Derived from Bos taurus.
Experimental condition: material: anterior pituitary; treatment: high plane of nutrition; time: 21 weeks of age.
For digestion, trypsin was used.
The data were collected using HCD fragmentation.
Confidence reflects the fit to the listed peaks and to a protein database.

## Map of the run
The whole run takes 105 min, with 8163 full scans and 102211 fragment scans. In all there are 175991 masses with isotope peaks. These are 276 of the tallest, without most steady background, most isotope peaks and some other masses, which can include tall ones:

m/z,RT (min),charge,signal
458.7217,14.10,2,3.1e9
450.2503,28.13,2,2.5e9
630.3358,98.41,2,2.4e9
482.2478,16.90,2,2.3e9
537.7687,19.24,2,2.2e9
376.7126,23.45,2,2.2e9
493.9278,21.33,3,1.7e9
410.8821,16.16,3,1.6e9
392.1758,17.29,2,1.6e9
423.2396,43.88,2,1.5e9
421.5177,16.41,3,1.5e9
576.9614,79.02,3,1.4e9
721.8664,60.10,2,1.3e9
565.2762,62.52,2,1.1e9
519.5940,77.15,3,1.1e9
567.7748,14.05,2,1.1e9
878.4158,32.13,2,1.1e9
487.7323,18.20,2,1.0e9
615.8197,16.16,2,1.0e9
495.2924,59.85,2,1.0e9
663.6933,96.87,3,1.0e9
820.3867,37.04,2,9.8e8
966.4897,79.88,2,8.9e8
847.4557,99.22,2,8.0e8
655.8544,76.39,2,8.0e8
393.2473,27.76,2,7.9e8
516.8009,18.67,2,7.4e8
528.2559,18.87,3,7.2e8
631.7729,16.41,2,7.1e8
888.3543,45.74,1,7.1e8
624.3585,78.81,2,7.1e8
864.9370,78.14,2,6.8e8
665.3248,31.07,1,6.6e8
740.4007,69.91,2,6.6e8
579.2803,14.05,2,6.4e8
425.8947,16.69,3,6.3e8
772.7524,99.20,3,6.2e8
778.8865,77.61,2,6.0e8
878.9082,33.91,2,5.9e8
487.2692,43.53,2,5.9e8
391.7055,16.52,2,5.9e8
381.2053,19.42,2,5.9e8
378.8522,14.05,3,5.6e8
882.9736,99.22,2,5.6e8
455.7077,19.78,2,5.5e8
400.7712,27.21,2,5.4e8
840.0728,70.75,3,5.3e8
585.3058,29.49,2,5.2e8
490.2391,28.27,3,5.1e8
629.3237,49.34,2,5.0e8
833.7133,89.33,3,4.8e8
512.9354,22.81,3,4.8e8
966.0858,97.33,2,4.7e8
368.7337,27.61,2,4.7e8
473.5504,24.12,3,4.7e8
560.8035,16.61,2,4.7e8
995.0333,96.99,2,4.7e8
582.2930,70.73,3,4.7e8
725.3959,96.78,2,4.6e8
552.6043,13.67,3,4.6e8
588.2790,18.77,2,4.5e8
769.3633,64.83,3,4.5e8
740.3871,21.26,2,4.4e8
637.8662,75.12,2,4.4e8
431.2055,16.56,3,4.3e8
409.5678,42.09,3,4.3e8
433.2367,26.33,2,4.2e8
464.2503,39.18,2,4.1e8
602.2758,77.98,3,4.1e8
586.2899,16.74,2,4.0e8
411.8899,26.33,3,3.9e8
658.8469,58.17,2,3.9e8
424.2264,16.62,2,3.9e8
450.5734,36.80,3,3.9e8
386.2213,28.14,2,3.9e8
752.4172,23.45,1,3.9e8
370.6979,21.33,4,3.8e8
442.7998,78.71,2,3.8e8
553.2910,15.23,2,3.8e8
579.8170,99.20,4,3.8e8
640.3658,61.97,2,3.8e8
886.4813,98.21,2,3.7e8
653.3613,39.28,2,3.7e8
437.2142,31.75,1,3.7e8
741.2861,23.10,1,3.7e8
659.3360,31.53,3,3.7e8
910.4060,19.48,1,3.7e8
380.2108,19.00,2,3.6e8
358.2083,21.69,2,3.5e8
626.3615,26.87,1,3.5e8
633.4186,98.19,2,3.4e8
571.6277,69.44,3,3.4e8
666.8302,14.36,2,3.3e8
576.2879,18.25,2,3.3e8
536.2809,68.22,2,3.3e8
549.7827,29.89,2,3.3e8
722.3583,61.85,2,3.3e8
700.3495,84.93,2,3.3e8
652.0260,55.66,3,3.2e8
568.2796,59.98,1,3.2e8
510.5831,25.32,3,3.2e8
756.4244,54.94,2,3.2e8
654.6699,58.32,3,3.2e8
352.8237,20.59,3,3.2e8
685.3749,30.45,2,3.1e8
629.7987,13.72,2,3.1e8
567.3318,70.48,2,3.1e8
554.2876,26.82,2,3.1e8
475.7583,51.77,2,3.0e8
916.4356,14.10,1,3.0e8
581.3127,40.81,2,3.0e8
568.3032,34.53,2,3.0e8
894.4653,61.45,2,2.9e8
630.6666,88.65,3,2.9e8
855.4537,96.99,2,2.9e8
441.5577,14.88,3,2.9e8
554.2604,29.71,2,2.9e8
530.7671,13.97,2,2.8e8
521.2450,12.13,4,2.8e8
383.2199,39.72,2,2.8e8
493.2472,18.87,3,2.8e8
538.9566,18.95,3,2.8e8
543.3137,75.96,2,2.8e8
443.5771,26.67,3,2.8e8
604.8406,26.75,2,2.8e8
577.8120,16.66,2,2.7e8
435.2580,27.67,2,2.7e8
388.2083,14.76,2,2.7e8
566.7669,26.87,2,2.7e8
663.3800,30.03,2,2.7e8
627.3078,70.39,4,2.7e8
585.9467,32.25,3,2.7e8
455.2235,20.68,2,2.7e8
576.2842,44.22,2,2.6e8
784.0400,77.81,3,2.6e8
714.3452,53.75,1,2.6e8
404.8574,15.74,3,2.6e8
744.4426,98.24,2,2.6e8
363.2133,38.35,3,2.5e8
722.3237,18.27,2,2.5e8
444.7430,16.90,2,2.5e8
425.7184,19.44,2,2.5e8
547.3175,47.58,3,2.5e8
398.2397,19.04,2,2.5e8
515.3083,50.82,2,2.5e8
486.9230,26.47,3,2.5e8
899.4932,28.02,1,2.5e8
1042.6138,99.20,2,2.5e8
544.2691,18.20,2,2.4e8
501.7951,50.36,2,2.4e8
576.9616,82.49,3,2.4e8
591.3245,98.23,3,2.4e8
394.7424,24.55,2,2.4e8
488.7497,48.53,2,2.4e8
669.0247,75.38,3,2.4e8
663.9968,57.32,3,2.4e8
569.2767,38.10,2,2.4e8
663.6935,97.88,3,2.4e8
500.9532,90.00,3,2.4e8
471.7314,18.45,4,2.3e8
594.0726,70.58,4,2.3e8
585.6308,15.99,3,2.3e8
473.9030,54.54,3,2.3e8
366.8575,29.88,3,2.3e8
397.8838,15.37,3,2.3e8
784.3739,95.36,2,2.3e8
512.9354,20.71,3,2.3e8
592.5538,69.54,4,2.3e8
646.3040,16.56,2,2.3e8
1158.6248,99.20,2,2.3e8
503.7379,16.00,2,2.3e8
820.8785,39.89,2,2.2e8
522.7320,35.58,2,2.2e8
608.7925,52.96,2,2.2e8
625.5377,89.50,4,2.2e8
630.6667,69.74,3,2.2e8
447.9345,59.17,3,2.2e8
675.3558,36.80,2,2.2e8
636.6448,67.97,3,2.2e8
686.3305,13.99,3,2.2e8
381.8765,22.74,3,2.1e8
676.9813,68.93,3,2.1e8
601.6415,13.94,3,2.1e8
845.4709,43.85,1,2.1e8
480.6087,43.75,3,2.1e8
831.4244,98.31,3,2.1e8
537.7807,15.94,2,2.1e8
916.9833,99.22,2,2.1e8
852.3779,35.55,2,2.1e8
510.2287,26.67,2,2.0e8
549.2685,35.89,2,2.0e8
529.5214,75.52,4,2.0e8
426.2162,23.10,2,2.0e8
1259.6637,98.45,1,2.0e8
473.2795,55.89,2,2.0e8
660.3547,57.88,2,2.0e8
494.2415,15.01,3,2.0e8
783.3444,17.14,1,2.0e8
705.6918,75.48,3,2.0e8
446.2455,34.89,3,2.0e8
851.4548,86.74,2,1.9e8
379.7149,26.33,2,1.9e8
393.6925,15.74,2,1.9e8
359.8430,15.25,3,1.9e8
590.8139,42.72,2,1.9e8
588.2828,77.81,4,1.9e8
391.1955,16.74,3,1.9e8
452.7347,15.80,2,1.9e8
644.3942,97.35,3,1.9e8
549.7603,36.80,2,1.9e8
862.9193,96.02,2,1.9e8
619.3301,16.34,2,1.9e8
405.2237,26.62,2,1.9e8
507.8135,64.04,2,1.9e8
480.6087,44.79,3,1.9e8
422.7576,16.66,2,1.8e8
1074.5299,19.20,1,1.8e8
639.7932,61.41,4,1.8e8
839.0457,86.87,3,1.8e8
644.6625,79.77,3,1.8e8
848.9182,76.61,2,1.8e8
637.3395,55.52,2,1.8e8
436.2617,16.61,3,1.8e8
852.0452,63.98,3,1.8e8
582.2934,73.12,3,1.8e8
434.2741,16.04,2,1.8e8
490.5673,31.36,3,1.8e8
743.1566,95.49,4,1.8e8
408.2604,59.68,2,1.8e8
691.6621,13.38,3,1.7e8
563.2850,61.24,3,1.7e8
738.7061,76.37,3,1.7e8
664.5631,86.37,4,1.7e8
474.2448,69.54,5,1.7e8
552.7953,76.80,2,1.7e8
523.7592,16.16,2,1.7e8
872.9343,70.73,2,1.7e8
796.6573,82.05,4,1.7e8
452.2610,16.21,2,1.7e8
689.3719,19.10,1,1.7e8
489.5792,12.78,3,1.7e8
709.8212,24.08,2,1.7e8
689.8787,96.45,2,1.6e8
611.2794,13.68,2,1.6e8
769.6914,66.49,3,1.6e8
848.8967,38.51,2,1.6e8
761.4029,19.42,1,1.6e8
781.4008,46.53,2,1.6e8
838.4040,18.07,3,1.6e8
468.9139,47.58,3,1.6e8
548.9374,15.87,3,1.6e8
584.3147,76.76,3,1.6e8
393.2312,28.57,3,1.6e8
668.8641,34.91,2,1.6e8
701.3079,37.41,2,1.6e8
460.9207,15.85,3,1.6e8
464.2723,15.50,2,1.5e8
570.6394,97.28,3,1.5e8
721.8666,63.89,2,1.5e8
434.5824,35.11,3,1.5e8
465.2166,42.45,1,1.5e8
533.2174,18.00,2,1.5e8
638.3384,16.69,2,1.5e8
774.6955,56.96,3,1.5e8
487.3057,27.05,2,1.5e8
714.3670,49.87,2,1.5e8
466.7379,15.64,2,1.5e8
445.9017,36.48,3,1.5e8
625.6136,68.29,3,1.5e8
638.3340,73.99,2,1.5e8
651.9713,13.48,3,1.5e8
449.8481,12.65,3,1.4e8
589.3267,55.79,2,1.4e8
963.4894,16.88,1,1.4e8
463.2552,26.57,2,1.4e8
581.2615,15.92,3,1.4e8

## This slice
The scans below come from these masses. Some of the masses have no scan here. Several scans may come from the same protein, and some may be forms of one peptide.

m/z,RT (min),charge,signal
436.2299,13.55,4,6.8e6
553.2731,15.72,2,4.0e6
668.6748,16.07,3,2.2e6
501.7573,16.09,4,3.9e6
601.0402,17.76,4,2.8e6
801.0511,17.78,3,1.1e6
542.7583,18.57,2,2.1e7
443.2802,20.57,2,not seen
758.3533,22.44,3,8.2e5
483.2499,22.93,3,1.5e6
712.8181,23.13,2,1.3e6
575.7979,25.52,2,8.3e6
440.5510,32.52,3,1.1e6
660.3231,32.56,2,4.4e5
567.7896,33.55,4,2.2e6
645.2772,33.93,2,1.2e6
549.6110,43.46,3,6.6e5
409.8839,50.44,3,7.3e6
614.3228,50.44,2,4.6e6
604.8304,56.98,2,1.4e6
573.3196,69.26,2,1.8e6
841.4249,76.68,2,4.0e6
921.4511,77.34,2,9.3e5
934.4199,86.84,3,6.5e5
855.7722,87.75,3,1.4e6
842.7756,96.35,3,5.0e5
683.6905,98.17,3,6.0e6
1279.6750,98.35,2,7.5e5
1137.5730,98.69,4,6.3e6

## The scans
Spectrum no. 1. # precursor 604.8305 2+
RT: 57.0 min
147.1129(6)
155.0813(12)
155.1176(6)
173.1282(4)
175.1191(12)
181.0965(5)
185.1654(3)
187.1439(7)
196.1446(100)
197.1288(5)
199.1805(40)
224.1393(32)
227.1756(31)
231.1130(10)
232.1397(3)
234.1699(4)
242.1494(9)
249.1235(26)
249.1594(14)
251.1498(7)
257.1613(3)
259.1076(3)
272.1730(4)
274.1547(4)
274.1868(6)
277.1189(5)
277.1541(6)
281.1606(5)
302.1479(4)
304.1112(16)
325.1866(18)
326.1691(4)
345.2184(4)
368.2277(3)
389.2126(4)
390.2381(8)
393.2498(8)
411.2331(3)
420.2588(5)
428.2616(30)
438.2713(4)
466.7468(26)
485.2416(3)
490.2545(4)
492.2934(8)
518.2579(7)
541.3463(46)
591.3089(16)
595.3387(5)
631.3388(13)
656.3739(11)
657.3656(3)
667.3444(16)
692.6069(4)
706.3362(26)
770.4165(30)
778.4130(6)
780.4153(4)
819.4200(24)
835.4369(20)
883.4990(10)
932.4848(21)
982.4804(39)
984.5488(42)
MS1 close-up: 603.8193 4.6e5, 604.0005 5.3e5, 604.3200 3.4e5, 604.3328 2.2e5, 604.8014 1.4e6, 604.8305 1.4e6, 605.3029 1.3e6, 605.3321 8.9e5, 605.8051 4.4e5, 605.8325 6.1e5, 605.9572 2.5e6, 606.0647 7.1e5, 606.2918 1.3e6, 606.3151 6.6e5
Peak identities: 175.12: y1 +R, 274.19: y2 +V, 591.31: y5 +TSE, 706.34: y6 +D, 819.42: y7 +L, 982.48: y8 +Y, 227.18: b2 +LL, 390.24: b3 +Y, 257.16: y2-NH3, 199.18: a2, 304.11: int. DTS
Matches:
#1 LLYLDTSEVR 99%
From: Extended synaptotagmin-1 (ESYT1, A0JN43)
Another precursor seems to contribute: EFPGFLENQK, 2+, precursor 604.80. Ions: 147.11: y1, 277.12: b2, 389.21: y3, 518.26: y4, 631.34: y5, 778.41: y6, 932.48: y8

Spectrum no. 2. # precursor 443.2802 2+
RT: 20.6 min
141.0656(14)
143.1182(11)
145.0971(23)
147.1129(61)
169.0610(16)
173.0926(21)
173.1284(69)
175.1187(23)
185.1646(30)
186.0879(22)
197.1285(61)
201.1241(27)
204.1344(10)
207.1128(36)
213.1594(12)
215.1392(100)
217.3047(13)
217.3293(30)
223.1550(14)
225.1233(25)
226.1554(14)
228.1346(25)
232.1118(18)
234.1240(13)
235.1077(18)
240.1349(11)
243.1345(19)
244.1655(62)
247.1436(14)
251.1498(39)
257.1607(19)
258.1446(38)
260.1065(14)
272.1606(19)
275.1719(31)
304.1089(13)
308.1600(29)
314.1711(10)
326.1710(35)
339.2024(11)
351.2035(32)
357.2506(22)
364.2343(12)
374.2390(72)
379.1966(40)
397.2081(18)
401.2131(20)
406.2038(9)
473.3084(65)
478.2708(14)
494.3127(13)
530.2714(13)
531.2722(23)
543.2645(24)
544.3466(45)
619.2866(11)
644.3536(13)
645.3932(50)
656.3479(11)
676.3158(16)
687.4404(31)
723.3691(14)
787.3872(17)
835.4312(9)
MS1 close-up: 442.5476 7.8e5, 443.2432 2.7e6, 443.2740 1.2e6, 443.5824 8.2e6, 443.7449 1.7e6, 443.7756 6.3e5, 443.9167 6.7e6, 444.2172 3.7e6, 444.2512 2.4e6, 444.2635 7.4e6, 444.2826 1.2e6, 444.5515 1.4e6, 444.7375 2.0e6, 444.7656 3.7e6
Peak identities: -
Matches: unknown

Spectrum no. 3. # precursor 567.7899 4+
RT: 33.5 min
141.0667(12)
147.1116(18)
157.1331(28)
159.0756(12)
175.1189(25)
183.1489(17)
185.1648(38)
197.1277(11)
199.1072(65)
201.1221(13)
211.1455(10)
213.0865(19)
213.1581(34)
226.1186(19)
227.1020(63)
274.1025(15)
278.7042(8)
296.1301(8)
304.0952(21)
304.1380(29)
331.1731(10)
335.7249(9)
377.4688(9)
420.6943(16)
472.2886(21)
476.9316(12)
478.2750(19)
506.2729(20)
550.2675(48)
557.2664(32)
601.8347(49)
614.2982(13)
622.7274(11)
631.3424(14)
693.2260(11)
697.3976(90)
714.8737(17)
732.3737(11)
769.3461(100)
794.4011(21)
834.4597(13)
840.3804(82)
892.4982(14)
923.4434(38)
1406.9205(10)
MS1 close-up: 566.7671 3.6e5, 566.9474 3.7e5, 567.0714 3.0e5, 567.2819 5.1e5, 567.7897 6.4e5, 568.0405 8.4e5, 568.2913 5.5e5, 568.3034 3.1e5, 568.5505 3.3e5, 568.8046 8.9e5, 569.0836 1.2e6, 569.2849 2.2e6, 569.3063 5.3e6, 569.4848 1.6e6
Peak identities: 175.12: y1 +R, 472.29: y4 +PLS, 697.40: y6 +PQ, 834.46: y7 +H, 601.83: y11^2, 714.87: y13^2 +PE, 476.93: y13^3, 331.17: b3 +SSR, 557.27: b5 +PE, 769.35: b7 +PD, 840.38: b8 +A, 420.69: b8^2, 141.07: int. SA-H2O, 159.08: int. SA, 183.15: int. PL-CO, 199.11: int. PE-CO, 201.12: int. LS, 211.15: int. PL, 213.09: int. PD, 226.12: int. PQ, 227.10: int. PE, 506.27: int. PLSAH
Matches:
#1 SSRPEPDAPEPLSAHPQPLSR 90%
From: G protein regulated inducer of neurite outgrowth 2 (GPRIN2, G3MXF1)

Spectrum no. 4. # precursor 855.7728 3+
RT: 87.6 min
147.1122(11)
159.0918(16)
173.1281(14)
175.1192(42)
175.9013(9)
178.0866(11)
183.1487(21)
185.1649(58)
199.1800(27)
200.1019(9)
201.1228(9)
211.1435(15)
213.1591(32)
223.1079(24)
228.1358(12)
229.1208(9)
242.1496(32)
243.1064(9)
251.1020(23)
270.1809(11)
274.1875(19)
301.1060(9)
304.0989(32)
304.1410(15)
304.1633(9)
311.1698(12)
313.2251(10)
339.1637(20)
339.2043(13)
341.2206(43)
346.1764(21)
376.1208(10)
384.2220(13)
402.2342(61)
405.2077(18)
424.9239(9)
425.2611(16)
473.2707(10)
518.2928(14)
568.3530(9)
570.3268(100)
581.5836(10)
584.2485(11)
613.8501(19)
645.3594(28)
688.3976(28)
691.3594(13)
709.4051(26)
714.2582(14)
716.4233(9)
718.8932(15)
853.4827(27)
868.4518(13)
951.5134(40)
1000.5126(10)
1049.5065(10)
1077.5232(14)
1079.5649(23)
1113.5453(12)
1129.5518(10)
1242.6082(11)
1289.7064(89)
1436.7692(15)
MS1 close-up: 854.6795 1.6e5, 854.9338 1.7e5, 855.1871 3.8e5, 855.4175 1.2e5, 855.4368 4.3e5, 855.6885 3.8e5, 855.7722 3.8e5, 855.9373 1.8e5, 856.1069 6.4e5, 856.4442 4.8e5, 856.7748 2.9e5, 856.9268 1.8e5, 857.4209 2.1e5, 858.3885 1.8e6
Peak identities: 175.12: y1 +R, 425.26: y3 +HL, 709.41: y6 +GQV, 951.51: y9 +GGQ, 1079.56: y10 +Q, 1289.71: y12 +PL, 645.36: y12^2, 1436.77: y13 +F, 718.89: y13^2, 1077.52: y19^2, 213.16: b2 +VL, 341.22: b3 +Q, 568.35: b6 +AGV, 1129.55: b10, 185.16: a2, 313.23: a3, 228.14: int. AGV, 339.20: int. PLQ, 159.09: Imm-W
Matches:
#1 VLQAGVMDEWFPLQGGQGQVHLR 99%
From: Extended synaptotagmin-1 (ESYT1, A0JN43)

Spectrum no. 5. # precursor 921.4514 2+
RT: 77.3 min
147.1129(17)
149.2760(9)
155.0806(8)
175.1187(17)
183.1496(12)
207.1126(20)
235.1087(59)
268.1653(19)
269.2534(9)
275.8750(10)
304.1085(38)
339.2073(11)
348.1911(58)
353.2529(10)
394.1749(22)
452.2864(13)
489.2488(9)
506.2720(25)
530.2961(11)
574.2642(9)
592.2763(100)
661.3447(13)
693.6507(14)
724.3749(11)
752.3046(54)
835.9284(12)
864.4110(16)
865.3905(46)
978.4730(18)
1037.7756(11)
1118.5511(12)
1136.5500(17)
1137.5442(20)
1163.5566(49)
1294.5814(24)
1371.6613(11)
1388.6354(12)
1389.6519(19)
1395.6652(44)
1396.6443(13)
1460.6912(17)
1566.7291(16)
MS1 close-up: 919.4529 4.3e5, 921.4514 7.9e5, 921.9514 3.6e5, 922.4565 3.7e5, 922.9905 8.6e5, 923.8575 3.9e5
Peak identities: 147.11: y1 +K, 394.17: y3 +C(cam)S, 592.28: y5 +PT, 752.30: y6 +C(cam), 865.39: y7 +L, 978.47: y8 +L, 1163.56: y10 +GQ, 1294.58: y11 +M, 235.11: b2 +AY, 348.19: b3 +I, 574.26: y5-H2O, 530.30: b5-H2O, 661.34: b6-H2O, 207.11: a2
Matches:
#1 AYIVTMGQLLC(cam)PTC(cam)SK 99%
From: LIM and cysteine-rich domains protein 1 (LMCD1, Q17QE2)

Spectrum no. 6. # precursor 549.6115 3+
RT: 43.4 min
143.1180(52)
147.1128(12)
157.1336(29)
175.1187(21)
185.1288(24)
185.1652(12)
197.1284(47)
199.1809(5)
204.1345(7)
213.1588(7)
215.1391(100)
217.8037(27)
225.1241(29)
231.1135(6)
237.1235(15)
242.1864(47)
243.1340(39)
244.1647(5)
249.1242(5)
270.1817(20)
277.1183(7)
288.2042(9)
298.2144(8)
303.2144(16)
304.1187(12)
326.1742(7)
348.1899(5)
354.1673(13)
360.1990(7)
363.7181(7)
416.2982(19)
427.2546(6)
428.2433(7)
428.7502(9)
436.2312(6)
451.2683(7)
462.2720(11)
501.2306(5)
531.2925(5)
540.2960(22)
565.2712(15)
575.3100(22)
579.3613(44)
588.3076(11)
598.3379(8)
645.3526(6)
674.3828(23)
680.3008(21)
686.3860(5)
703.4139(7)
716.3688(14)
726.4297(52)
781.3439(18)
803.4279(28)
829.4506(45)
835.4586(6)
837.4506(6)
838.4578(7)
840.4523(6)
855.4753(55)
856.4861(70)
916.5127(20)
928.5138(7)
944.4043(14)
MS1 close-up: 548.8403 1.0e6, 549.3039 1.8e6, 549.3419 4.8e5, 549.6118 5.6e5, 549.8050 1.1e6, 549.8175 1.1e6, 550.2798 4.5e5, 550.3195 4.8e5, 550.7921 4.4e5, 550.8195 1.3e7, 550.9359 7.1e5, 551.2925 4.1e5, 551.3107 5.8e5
Peak identities: 175.12: y1 +R, 436.23: y3 +NF, 565.27: y4 +E, 680.30: y5 +D, 781.34: y6 +T, 944.40: y7 +Y, 462.27: b4, 703.41: b6 +LQ, 686.39: b6-NH3
Matches:
#1 KAVYLQYTDENFR 90%
From: ferroxidase (CP, A0A3Q1NJB1)

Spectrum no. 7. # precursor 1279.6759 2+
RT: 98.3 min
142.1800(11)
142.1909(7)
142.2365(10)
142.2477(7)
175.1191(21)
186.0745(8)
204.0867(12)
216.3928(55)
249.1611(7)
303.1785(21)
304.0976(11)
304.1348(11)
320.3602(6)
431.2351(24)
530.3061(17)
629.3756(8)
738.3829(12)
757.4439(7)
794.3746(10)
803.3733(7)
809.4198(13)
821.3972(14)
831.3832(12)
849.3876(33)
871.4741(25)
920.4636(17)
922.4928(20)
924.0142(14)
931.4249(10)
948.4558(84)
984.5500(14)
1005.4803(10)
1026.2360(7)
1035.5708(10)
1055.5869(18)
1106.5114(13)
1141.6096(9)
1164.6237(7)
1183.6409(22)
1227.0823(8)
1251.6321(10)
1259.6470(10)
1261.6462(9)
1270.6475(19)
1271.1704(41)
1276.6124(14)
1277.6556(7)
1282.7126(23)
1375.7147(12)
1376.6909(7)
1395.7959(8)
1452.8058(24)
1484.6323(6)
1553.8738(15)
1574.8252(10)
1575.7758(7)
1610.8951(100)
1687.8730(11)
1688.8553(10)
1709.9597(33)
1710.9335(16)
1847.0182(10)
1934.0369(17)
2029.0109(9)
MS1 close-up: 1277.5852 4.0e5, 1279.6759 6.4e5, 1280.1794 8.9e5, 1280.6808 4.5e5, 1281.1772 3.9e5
Peak identities: 175.12: y1 +R, 303.18: y3 +GA, 431.24: y4 +Q, 530.31: y5 +V, 629.38: y6 +V, 757.44: y7 +Q, 871.47: y8 +N, 984.55: y9 +I, 1055.59: y10 +A, 1183.64: y11 +Q, 1282.71: y12 +V, 1395.80: y13 +I, 1452.81: y14 +G, 1553.87: y15 +T, 1610.90: y16 +G, 1709.96: y17 +V, 1847.02: y18 +H, 924.01: y18^2, 1934.04: y19 +S, 1141.61: y22^2 +NSF, 849.39: b7, 948.46: b8 +V, 1005.48: b9 +G, 1106.51: b10 +T, 1276.61: b12 +GI, 1375.71: b13 +V, 1574.83: b15 +QA, 1687.87: b16 +I, 2029.01: b19 +NQV, 831.38: b7-H2O, 931.42: b8-NH3, 249.16: a2, 821.40: a7, 920.46: a8, 1270.65: parent-H2O^2, 1271.17: parent-NH3^2
Matches:
#1 YLNSFSHVGTGIVQAINQVVQGAR 99%
From: Collagen alpha-2(VI) chain (COL6A2, A0AAA9TXG2)

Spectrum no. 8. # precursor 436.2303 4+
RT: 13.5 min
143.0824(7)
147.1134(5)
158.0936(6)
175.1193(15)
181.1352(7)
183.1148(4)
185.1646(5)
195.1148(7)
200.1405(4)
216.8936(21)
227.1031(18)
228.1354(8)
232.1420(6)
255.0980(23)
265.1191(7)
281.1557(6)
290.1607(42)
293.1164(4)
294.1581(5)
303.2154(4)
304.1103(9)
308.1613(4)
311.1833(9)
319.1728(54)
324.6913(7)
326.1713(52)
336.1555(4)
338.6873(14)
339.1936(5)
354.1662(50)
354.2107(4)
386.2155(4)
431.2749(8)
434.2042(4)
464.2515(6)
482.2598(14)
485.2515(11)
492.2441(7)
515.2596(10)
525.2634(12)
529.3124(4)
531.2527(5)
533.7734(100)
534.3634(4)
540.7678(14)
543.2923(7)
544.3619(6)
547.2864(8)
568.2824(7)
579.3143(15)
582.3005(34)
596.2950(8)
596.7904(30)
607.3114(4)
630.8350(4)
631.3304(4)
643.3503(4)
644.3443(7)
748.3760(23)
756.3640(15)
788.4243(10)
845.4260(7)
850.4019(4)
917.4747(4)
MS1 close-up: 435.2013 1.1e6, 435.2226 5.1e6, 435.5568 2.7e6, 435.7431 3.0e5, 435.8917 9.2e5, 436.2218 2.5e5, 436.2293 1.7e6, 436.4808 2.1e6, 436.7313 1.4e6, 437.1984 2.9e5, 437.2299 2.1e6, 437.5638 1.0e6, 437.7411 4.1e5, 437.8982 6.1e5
Peak identities: -
Matches: unassigned

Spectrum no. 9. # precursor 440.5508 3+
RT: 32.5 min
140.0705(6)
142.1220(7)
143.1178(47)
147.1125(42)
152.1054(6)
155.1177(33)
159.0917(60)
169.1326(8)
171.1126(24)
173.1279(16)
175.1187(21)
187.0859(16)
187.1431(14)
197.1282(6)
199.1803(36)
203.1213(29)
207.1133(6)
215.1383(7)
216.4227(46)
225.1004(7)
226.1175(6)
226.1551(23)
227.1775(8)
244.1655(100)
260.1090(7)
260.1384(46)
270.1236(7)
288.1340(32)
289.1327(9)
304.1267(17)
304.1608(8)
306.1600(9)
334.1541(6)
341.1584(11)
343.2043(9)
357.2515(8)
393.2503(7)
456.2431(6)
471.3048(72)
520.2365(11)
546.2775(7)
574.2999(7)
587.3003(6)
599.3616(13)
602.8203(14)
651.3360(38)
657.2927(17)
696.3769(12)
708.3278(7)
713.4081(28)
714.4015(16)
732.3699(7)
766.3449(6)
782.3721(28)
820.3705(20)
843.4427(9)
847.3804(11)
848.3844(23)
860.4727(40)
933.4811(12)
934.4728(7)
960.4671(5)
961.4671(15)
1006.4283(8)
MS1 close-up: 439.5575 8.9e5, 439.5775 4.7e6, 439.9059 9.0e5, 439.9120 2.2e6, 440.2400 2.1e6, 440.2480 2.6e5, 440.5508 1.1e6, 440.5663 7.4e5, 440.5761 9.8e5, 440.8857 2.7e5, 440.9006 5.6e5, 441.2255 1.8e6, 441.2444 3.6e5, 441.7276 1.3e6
Peak identities: 175.12: y1 +R, 304.16: y2 +E, 520.24: y4 +SE, 657.29: y5 +H, 1006.43: y7 +WY, 215.14: b2 +LT, 197.13: b2-H2O, 187.14: a2, 159.09: Imm-W
Matches:
#1 LTVWYHSEER 90%
From: Extended synaptotagmin-1 (ESYT1, A0JN43)

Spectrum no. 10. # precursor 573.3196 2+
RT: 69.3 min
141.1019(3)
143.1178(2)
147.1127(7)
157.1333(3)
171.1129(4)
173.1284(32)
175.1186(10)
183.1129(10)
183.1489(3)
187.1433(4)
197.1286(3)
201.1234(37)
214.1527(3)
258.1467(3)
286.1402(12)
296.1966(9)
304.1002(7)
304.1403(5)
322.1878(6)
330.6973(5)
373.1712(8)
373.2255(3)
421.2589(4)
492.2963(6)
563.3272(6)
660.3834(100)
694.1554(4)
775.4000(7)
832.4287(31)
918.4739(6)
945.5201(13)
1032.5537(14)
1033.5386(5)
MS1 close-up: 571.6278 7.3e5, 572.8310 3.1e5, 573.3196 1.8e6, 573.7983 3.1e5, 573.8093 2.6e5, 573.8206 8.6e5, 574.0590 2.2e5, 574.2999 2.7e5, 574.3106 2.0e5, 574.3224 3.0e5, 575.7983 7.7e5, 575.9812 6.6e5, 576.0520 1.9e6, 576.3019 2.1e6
Peak identities: 175.12: y1 +R, 322.19: y2 +F, 421.26: y3 +V, 492.30: y4 +A, 563.33: y5 +A, 660.38: y6 +P, 330.70: y6^2, 775.40: y7 +D, 832.43: y8 +G, 945.52: y9 +L, 1032.55: y10 +S, 201.12: b2 +IS, 183.11: b2-H2O, 296.20: b3-H2O, 173.13: a2, 143.12: int. LG-CO, 171.11: int. LG, 258.15: int. SLG, 286.14: int. LGD, 373.17: int. SLGD
Matches:
#1 ISLGDPAAVFR 99%
From: Collagen alpha-2(VI) chain (COL6A2, A0AAA9TXG2)

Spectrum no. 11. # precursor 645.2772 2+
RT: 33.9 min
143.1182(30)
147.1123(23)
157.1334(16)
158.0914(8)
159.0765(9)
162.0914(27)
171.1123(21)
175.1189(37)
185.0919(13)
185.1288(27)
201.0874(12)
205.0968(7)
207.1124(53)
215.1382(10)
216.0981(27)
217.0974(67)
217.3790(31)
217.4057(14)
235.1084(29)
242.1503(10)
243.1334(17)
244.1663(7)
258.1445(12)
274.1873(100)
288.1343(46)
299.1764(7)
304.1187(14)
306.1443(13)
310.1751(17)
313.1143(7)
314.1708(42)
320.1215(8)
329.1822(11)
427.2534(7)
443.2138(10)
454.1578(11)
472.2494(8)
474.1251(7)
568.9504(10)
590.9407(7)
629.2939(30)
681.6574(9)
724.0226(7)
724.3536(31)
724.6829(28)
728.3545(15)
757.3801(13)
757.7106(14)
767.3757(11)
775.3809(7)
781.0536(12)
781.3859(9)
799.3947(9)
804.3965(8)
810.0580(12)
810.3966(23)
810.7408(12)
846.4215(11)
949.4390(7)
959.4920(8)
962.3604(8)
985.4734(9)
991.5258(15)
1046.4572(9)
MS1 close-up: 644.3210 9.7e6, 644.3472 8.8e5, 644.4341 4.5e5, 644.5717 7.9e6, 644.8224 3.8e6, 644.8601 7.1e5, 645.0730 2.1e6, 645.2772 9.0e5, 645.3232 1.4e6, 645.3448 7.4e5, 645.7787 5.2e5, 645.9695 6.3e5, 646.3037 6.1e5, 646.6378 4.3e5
Peak identities: 147.11: y1 +K, 310.18: y2 +Y, 629.29: y5 +GFD, 728.35: y6 +V, 799.39: y7 +A, 1046.46: y9 +SC(cam), 306.14: y5-H2O^2, 781.39: y7-H2O, 313.11: b3-H2O, 474.13: b4-NH3, 962.36: b9-H2O, 216.10: a2
Matches:
#1 QDSC(cam)AVGFDYK 99%
From: Src substrate cortactin (CTTN, Q1RMR3)

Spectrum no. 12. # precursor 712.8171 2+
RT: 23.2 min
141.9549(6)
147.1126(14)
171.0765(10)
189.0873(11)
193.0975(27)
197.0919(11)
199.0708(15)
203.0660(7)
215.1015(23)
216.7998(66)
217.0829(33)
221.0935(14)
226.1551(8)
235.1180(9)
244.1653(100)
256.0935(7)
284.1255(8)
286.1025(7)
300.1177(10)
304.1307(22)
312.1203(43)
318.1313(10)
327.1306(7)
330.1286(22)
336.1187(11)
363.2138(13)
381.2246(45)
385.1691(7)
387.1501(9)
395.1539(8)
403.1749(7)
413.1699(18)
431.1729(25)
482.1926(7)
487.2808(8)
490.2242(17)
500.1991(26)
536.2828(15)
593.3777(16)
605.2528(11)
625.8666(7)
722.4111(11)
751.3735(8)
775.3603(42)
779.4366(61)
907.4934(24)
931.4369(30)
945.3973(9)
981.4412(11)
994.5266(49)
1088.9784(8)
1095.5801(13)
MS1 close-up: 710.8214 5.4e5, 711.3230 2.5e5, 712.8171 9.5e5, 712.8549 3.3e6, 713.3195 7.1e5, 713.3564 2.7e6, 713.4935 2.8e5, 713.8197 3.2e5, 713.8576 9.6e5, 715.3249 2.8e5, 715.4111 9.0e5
Peak identities: 147.11: y1 +K, 490.22: y5, 605.25: y6 +D, 775.36: y8 +GI, 931.44: y10 +GV, 221.09: b2 +GY, 336.12: b3 +D, 193.10: a2
Matches:
#1 GYDSAGVGIDGGNDK 99%
From: Glutamine--fructose-6-phosphate aminotransferase [isomerizing] 1 (GFPT1, A0AAA9STY1)

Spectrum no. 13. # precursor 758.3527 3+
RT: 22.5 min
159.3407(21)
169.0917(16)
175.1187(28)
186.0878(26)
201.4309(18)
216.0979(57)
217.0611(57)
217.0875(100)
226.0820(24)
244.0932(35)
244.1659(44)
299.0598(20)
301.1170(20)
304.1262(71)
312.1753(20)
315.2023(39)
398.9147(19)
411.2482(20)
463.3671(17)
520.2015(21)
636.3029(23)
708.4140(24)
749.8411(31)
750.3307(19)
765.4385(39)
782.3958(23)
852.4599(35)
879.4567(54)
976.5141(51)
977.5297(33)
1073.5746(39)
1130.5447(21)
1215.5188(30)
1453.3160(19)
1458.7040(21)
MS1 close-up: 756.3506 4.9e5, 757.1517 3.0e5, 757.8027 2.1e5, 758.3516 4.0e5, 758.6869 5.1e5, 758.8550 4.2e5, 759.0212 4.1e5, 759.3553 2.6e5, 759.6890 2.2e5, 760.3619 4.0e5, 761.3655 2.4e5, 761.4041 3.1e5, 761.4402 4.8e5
Peak identities: 244.17: y2 +PK, 315.20: y3 +A, 976.51: y10, 1073.57: y11 +P, 244.09: b2 +NE, 301.12: b3 +G, 226.08: b2-H2O, 216.10: a2
Matches:
#1 NEGTYYSPSGSGPPPSGSHVAPK 90%
From: ferroxidase (CP, A0A3Q1NJB1)

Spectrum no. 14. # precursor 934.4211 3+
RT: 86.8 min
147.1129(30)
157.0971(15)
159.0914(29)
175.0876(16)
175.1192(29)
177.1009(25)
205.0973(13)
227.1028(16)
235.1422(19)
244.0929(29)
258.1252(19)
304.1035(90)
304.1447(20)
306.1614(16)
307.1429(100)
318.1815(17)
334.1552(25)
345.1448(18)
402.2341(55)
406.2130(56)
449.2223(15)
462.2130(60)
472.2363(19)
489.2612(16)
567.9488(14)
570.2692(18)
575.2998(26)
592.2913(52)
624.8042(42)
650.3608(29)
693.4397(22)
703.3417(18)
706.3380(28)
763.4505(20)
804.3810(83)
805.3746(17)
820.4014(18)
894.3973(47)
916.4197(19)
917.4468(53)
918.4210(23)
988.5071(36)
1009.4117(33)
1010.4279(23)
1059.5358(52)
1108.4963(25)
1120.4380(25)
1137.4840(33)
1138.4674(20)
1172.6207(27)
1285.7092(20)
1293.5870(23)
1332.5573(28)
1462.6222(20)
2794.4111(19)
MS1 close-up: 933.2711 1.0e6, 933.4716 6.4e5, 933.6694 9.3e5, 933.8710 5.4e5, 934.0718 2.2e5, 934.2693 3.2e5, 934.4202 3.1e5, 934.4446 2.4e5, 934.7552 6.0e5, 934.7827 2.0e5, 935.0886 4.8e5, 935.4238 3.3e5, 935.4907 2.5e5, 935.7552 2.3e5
Peak identities: 147.11: y1 +K, 307.14: y2 +C(cam), 406.21: y3 +V, 592.29: y4 +W, 706.34: y5 +N, 894.40: y7 +GM, 1009.41: y8 +D, 1137.48: y9 +Q, 1293.59: y11 +GV, 334.16: b2 +FW, 462.21: b3 +Q, 575.30: b4 +I, 1108.50: b9, 1462.62: y13-NH3, 306.16: a2, 244.09: int. GEG, 159.09: Imm-W
Matches:
#1 FWQIQSC(cam)SALTGEGVQDGMNWVC(cam)K 99%
From: ADP-ribosylation factor-like protein 3 (ARL3, Q2TBW6)

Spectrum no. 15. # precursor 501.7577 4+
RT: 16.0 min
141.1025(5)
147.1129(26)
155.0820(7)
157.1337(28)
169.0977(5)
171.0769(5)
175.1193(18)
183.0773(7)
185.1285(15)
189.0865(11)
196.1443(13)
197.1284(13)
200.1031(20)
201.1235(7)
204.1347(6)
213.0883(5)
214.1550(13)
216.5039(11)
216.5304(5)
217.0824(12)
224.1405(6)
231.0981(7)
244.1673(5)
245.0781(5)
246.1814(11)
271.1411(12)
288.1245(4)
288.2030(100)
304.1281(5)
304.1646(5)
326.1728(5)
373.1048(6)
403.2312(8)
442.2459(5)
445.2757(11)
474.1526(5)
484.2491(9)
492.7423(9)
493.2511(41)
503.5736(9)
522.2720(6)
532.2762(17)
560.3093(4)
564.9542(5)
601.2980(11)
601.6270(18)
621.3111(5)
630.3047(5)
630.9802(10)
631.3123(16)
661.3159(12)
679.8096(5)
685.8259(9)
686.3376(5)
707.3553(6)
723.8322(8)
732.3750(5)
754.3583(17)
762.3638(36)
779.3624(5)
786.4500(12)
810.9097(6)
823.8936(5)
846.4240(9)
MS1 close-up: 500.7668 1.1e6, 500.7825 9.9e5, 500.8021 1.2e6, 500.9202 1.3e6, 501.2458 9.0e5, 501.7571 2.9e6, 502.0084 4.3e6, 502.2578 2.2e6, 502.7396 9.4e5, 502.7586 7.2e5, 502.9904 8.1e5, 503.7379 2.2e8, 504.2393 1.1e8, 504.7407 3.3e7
Peak identities: 147.11: y1 +K, 246.18: y2 +V, 445.28: y4 +AQ, 560.31: y5 +D, 621.31: y10^2, 685.83: y11^2 +E, 754.36: y12^2 +H, 810.91: y13^2 +L, 846.42: y14^2 +A, 630.98: y16^3 +AQ, 185.13: b2 +LA, 157.13: a2, 271.14: int. AQA, 631.31: y16^3 iso1
Matches:
#1 LAQALHEMREQHDAQVK 99%
From: Lamin-B1 (LMNB1, A7YY47)

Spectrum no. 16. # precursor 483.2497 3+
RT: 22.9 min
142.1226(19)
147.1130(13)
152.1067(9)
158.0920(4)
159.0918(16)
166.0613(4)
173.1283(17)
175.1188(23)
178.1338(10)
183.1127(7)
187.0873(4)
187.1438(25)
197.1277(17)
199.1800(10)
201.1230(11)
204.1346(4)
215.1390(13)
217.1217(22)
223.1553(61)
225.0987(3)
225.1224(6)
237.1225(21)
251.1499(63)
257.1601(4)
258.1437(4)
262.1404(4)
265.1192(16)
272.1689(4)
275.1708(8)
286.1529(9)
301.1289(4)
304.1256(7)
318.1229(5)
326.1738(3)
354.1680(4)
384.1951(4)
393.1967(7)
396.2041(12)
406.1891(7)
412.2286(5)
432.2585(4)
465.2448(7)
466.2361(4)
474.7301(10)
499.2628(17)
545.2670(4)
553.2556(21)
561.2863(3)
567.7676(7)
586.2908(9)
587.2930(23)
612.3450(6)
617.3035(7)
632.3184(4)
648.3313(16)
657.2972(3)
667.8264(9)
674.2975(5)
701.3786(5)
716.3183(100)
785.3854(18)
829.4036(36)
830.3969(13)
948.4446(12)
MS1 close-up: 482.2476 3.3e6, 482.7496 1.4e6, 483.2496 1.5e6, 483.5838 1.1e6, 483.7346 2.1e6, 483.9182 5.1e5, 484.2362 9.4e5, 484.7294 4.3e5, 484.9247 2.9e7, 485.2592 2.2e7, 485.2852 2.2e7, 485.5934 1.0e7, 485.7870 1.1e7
Relative to scan 9, this peptide measures about 128.10 Da heavier. The peaks in common include that scan's b2. Shifted by that mass: scan 9's y2 to 432.26 (y3 here), y4 to 648.33 (y5 here), y5 to 785.39 (y6 here).
Peak identities: 147.11: y1 +K, 432.26: y3 +ER, 648.33: y5 +SE, 785.39: y6 +H, 393.20: y6^2, 948.44: y7 +Y, 474.73: y7^2, 567.77: y8^2 +W, 617.30: y9^2 +V, 667.83: y10^2 +T, 215.14: b2 +LT, 384.20: y6-H2O^2, 197.13: b2-H2O, 187.14: a2, 159.09: Imm-W
Matches:
#1 LTVWYHSEERK 99%
From: Extended synaptotagmin-1 (ESYT1, A0JN43)

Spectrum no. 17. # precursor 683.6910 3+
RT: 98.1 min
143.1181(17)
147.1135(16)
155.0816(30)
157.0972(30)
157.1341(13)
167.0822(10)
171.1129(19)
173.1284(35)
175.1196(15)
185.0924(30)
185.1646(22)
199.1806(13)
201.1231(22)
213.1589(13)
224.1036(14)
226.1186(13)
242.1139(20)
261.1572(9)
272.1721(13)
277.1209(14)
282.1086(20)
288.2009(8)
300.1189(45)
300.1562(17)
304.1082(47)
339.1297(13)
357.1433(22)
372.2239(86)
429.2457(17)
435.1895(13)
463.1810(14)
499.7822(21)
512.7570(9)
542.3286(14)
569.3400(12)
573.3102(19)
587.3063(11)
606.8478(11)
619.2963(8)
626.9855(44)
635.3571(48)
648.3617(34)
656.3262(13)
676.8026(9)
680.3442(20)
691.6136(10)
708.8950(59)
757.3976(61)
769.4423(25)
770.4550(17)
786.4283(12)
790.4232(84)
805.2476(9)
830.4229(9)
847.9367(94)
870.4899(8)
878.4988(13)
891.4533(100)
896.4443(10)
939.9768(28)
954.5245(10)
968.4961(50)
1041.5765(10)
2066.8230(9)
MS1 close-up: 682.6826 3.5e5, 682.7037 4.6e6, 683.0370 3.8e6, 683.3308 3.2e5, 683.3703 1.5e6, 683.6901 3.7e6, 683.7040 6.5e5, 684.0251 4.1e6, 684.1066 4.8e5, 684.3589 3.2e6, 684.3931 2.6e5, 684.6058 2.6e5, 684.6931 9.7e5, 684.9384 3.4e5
Peak identities: 175.12: y1 +R, 272.17: y2 +P, 786.43: y6, 542.33: y9^2 +IAL, 606.85: y10^2 +E, 635.36: y11^2 +G, 708.90: y12^2 +F, 790.42: y13^2 +Y, 847.94: y14^2 +D, 891.45: y15^2 +S, 939.98: y16^2 +P, 626.99: y16^3, 968.50: y17^2 +G, 171.11: b2 +LG, 656.33: y5-NH3, 143.12: a2, 224.10: int. GPS-H2O, 242.11: int. GPS, 282.11: int. PSD-H2O, 300.12: int. PSD, 300.16: int. GEI, 357.14: int. GPSD, 463.18: int. PSDY
Matches:
#1 LGPSDYFGEIALLMNRPR 99%
From: cAMP-dependent protein kinase type I-alpha regulatory subunit (PRKAR1A, P00514)

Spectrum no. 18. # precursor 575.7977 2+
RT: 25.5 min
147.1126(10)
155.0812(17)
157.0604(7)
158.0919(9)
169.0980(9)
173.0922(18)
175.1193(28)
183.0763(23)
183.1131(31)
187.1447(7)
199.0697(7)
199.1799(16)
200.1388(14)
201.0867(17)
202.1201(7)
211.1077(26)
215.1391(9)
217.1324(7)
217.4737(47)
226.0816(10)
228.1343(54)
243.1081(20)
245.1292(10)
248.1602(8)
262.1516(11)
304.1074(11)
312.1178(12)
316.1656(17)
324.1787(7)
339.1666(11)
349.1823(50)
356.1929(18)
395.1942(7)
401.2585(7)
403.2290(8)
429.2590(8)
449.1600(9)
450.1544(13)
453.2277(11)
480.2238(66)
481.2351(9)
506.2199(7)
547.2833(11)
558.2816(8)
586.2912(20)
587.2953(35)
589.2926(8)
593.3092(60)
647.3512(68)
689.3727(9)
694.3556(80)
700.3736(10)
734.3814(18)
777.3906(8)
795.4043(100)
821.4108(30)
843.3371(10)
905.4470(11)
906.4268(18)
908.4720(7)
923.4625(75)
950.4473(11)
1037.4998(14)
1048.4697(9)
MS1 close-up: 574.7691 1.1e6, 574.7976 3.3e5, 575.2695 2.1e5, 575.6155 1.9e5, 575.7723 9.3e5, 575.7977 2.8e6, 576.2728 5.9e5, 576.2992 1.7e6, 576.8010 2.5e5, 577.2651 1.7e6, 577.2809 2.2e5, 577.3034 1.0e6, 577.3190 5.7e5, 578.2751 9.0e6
Peak identities: 175.12: y1 +R, 262.15: y2 +S, 349.18: y3 +S, 480.22: y4 +M, 593.31: y5 +L, 694.36: y6 +T, 795.40: y7 +T, 923.46: y8 +Q, 1037.50: y9 +N, 228.13: b2 +LN, 356.19: b3 +Q, 158.09: y1-NH3, 777.39: y7-H2O, 905.45: y8-H2O, 906.43: y8-NH3, 453.23: y8-H2O^2, 211.11: b2-NH3, 339.17: b3-NH3, 200.14: a2, 187.14: int. TL-CO, 215.14: int. TL, 243.11: int. NQ
Matches:
#1 LNQTTLMSSR 90%
From: Cytochrome c oxidase subunit 2 (MT-CO2, P68530)

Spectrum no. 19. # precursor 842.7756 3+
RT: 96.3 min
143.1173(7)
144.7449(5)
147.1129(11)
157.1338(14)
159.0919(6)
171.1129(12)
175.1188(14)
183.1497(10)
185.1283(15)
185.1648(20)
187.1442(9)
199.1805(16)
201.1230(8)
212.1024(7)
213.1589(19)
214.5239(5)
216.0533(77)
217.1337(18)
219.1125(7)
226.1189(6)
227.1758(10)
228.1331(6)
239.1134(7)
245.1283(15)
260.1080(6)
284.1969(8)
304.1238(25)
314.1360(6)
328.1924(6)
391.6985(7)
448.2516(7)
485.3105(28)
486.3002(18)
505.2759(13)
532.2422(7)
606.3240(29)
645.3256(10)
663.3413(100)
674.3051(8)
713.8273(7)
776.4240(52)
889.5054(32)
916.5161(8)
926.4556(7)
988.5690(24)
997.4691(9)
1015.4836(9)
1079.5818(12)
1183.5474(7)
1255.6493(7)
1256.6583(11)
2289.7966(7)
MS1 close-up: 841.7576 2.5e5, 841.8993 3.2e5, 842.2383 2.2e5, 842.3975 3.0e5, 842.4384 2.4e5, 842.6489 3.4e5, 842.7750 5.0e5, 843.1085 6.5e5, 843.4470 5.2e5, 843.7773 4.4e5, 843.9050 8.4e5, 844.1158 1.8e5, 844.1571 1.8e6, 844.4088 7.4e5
Peak identities: 175.12: y1 +R, 448.25: y4 +SSV, 505.28: y5 +G, 606.32: y6 +T, 663.34: y7 +G, 776.42: y8 +I, 889.51: y9 +L, 988.57: y10 +V, 674.31: b7, 1183.55: b12, 645.33: y7-H2O, 260.11: int. AMG, 284.20: int. LIG, 314.14: int. DPT
Matches:
#1 AADPTFAMGHAIANGLVLIGTGSSVR 90%
From: Tetratricopeptide repeat protein 38 (TTC38, A0A3Q1MH81)

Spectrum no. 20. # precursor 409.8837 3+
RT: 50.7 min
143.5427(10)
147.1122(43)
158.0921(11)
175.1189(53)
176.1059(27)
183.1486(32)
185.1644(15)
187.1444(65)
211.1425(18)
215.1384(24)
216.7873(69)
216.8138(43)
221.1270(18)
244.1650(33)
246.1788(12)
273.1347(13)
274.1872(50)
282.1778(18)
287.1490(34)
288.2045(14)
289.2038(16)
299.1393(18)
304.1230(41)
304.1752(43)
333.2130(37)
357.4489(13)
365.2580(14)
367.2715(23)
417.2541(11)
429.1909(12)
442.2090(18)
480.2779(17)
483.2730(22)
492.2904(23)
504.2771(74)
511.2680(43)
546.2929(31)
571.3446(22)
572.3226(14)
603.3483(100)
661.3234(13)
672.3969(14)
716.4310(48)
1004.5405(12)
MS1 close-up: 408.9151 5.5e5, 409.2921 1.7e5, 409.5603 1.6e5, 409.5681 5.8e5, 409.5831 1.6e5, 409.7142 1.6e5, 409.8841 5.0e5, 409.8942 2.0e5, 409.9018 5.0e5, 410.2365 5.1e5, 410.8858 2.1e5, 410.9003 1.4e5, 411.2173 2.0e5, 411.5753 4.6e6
Peak identities: 147.11: y1 +K, 246.18: y2 +V, 333.21: y3 +S, 480.28: y4 +F, 304.18: b2 +FR, 417.25: b3 +I, 546.29: b4 +E, 661.32: b5 +D, 287.15: b2-NH3
Matches:
#1 FRIEDSFSVK 99%
From: Antithrombin-III (SERPINC1, P41361)

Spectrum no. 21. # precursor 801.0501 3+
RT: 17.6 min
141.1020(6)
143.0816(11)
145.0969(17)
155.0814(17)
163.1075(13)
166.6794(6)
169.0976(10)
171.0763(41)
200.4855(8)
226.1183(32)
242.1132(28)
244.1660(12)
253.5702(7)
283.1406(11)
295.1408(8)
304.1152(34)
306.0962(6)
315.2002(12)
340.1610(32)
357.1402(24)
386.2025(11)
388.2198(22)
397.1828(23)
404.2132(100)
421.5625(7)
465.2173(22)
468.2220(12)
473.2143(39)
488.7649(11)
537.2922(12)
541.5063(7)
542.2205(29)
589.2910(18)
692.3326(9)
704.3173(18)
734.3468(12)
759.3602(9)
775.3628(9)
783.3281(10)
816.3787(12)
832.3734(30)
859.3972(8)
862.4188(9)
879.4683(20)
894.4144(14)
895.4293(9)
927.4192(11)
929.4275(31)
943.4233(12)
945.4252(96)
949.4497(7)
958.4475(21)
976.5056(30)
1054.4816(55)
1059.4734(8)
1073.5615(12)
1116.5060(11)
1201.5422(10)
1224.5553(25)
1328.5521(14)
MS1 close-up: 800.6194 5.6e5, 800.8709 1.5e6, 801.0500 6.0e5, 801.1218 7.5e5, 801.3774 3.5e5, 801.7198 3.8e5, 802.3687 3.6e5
Relative to scan 13, the neutral mass is about 128.09 Da heavier. The peaks in common include that scan's y2, y3, y10 and y11.
Peak identities: 244.17: y2 +PK, 315.20: y3 +A, 879.47: y9, 976.51: y10 +P, 488.76: y10^2, 1073.56: y11 +P, 537.29: y11^2, 943.42: b8, 1328.55: b13, 226.12: b2-NH3, 704.32: b14-H2O^2
Matches:
#1 KNEGTYYSPSGSGPPPSGSHVAPK 90%
From: ferroxidase (CP, A0A3Q1NJB1)

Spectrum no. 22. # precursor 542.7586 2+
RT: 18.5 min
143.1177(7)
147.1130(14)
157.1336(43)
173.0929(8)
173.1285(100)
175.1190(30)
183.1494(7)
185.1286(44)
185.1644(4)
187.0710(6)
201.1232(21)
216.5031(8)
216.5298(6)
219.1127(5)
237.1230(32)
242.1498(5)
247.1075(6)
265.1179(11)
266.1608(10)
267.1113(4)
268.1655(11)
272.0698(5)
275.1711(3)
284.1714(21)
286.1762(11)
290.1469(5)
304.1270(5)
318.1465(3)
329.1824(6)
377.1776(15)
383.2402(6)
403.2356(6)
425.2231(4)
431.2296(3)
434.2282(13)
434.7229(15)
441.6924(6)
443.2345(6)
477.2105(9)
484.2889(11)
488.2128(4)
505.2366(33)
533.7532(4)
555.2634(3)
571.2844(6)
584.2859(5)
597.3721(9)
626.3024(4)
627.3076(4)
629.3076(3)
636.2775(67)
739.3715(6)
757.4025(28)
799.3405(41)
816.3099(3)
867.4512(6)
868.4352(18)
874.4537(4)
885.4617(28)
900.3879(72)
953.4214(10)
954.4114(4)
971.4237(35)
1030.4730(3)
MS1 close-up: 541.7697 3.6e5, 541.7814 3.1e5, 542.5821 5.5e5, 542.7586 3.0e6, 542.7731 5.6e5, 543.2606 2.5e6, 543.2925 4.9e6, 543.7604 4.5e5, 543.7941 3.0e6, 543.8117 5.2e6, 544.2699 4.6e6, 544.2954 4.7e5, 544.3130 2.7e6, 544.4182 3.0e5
Peak identities: 175.12: y1 +R, 290.15: y2 +D, 377.18: y3 +S, 505.24: y4 +Q, 636.28: y5 +M, 799.34: y6 +Y, 900.39: y7 +T, 971.42: y8 +A, 185.13: b2 +IA, 286.18: b3 +T, 488.21: y4-NH3, 441.69: y7-H2O^2, 953.42: y8-H2O, 477.21: y8-H2O^2, 268.17: b3-H2O, 431.23: b4-H2O, 157.13: a2, 533.75: parent-H2O^2, 173.09: int. AT, 237.12: int. TY-CO, 247.11: int. TY-H2O, 265.12: int. TY
Matches:
#1 IATYMQSDR 99%
From: Glutathione S-transferase (GSTM3, Q2KIV8)

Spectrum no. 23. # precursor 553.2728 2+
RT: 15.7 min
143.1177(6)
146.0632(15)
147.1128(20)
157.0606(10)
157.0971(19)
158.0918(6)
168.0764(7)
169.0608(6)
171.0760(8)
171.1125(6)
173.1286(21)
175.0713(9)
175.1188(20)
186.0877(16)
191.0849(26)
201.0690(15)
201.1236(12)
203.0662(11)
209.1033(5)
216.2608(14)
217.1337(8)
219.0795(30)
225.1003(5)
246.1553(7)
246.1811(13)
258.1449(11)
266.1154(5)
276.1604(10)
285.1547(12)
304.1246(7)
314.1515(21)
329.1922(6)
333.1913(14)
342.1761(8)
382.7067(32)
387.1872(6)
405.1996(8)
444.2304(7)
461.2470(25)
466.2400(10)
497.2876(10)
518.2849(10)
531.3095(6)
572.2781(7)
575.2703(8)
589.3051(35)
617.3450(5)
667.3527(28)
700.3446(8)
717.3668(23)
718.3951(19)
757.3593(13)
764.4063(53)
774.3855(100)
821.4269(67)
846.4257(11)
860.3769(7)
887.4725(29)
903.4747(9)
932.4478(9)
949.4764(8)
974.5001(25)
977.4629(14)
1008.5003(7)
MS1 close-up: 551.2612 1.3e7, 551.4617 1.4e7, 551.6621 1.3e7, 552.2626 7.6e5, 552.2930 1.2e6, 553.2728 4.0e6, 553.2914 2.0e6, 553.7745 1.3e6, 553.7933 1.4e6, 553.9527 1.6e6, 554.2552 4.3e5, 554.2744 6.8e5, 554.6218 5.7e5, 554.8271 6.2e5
Peak identities: 175.12: y1 +R, 246.16: y2 +A, 333.19: y3 +S, 461.25: y4 +Q, 589.31: y5 +Q, 717.37: y6 +Q, 774.39: y7 +G, 887.47: y8 +L, 974.50: y9 +S, 219.08: b2 +MS, 158.09: y1-NH3, 572.28: y5-NH3, 700.34: y6-NH3, 757.36: y7-NH3, 201.07: b2-H2O, 314.15: b3-H2O, 191.08: a2, 143.12: int. LG-CO, 171.11: int. LG, 173.13: int. SL-CO, 186.09: int. GQ, 201.12: int. SL, 258.14: int. SLG
Matches:
#1 MSLGQQQSAR 99%
From: LIM and cysteine-rich domains protein 1 (LMCD1, Q17QE2)

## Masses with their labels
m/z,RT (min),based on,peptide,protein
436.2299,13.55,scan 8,no label,-
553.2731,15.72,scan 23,MSLGQQQSAR,LMCD1
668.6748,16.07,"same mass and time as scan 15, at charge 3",LAQALHEMREQHDAQVK,LMNB1
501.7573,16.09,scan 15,LAQALHEMREQHDAQVK,LMNB1
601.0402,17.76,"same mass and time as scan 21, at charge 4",KNEGTYYSPSGSGPPPSGSHVAPK,ferroxidase (A0A3Q1NJB1)
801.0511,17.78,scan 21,KNEGTYYSPSGSGPPPSGSHVAPK,ferroxidase (A0A3Q1NJB1)
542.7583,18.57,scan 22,IATYMQSDR,GSTM3
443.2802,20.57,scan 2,no label,-
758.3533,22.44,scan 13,NEGTYYSPSGSGPPPSGSHVAPK,ferroxidase (A0A3Q1NJB1)
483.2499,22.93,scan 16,LTVWYHSEERK,ESYT1
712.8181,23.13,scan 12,GYDSAGVGIDGGNDK,GFPT1
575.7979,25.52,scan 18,LNQTTLMSSR,MT-CO2
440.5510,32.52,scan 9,LTVWYHSEER,ESYT1
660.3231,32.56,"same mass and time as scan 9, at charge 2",LTVWYHSEER,ESYT1
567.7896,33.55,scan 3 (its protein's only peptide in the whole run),SSRPEPDAPEPLSAHPQPLSR,GPRIN2 (rests on one peptide)
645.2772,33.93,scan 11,QDSC(cam)AVGFDYK,CTTN
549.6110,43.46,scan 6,KAVYLQYTDENFR,ferroxidase (A0A3Q1NJB1)
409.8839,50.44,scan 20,FRIEDSFSVK,SERPINC1
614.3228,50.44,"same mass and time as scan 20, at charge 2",FRIEDSFSVK,SERPINC1
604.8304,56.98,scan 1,LLYLDTSEVR,ESYT1
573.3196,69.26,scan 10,ISLGDPAAVFR,COL6A2
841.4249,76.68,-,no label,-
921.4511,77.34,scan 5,AYIVTMGQLLC(cam)PTC(cam)SK,LMCD1
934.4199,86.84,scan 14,FWQIQSC(cam)SALTGEGVQDGMNWVC(cam)K,ARL3
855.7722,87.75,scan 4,VLQAGVMDEWFPLQGGQGQVHLR,ESYT1
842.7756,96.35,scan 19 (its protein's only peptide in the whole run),AADPTFAMGHAIANGLVLIGTGSSVR,TTC38 (rests on one peptide)
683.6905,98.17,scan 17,LGPSDYFGEIALLMNRPR,PRKAR1A
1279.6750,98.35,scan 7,YLNSFSHVGTGIVQAINQVVQGAR,COL6A2
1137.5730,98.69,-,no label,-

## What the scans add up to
- Scans 1, 4, 9 and 16: 4 peptides of Extended synaptotagmin-1 (ESYT1, A0JN43). These scans cover residues 427-449, 599-608 and 979-989 of its 1106 residues.
- Scans 5 and 23: 2 peptides of LIM and cysteine-rich domains protein 1 (LMCD1, Q17QE2). These scans cover residues 15-24 and 344-359 of its 363 residues.
- Scans 6, 13 and 21: 3 peptides of ferroxidase (CP, A0A3Q1NJB1). These scans cover residues 69-81 and 484-507 of its 1060 residues.
- Scans 7 and 10: 2 peptides of Collagen alpha-2(VI) chain (COL6A2, A0AAA9TXG2). These scans cover residues 918-941 and 996-1006 of its 1027 residues.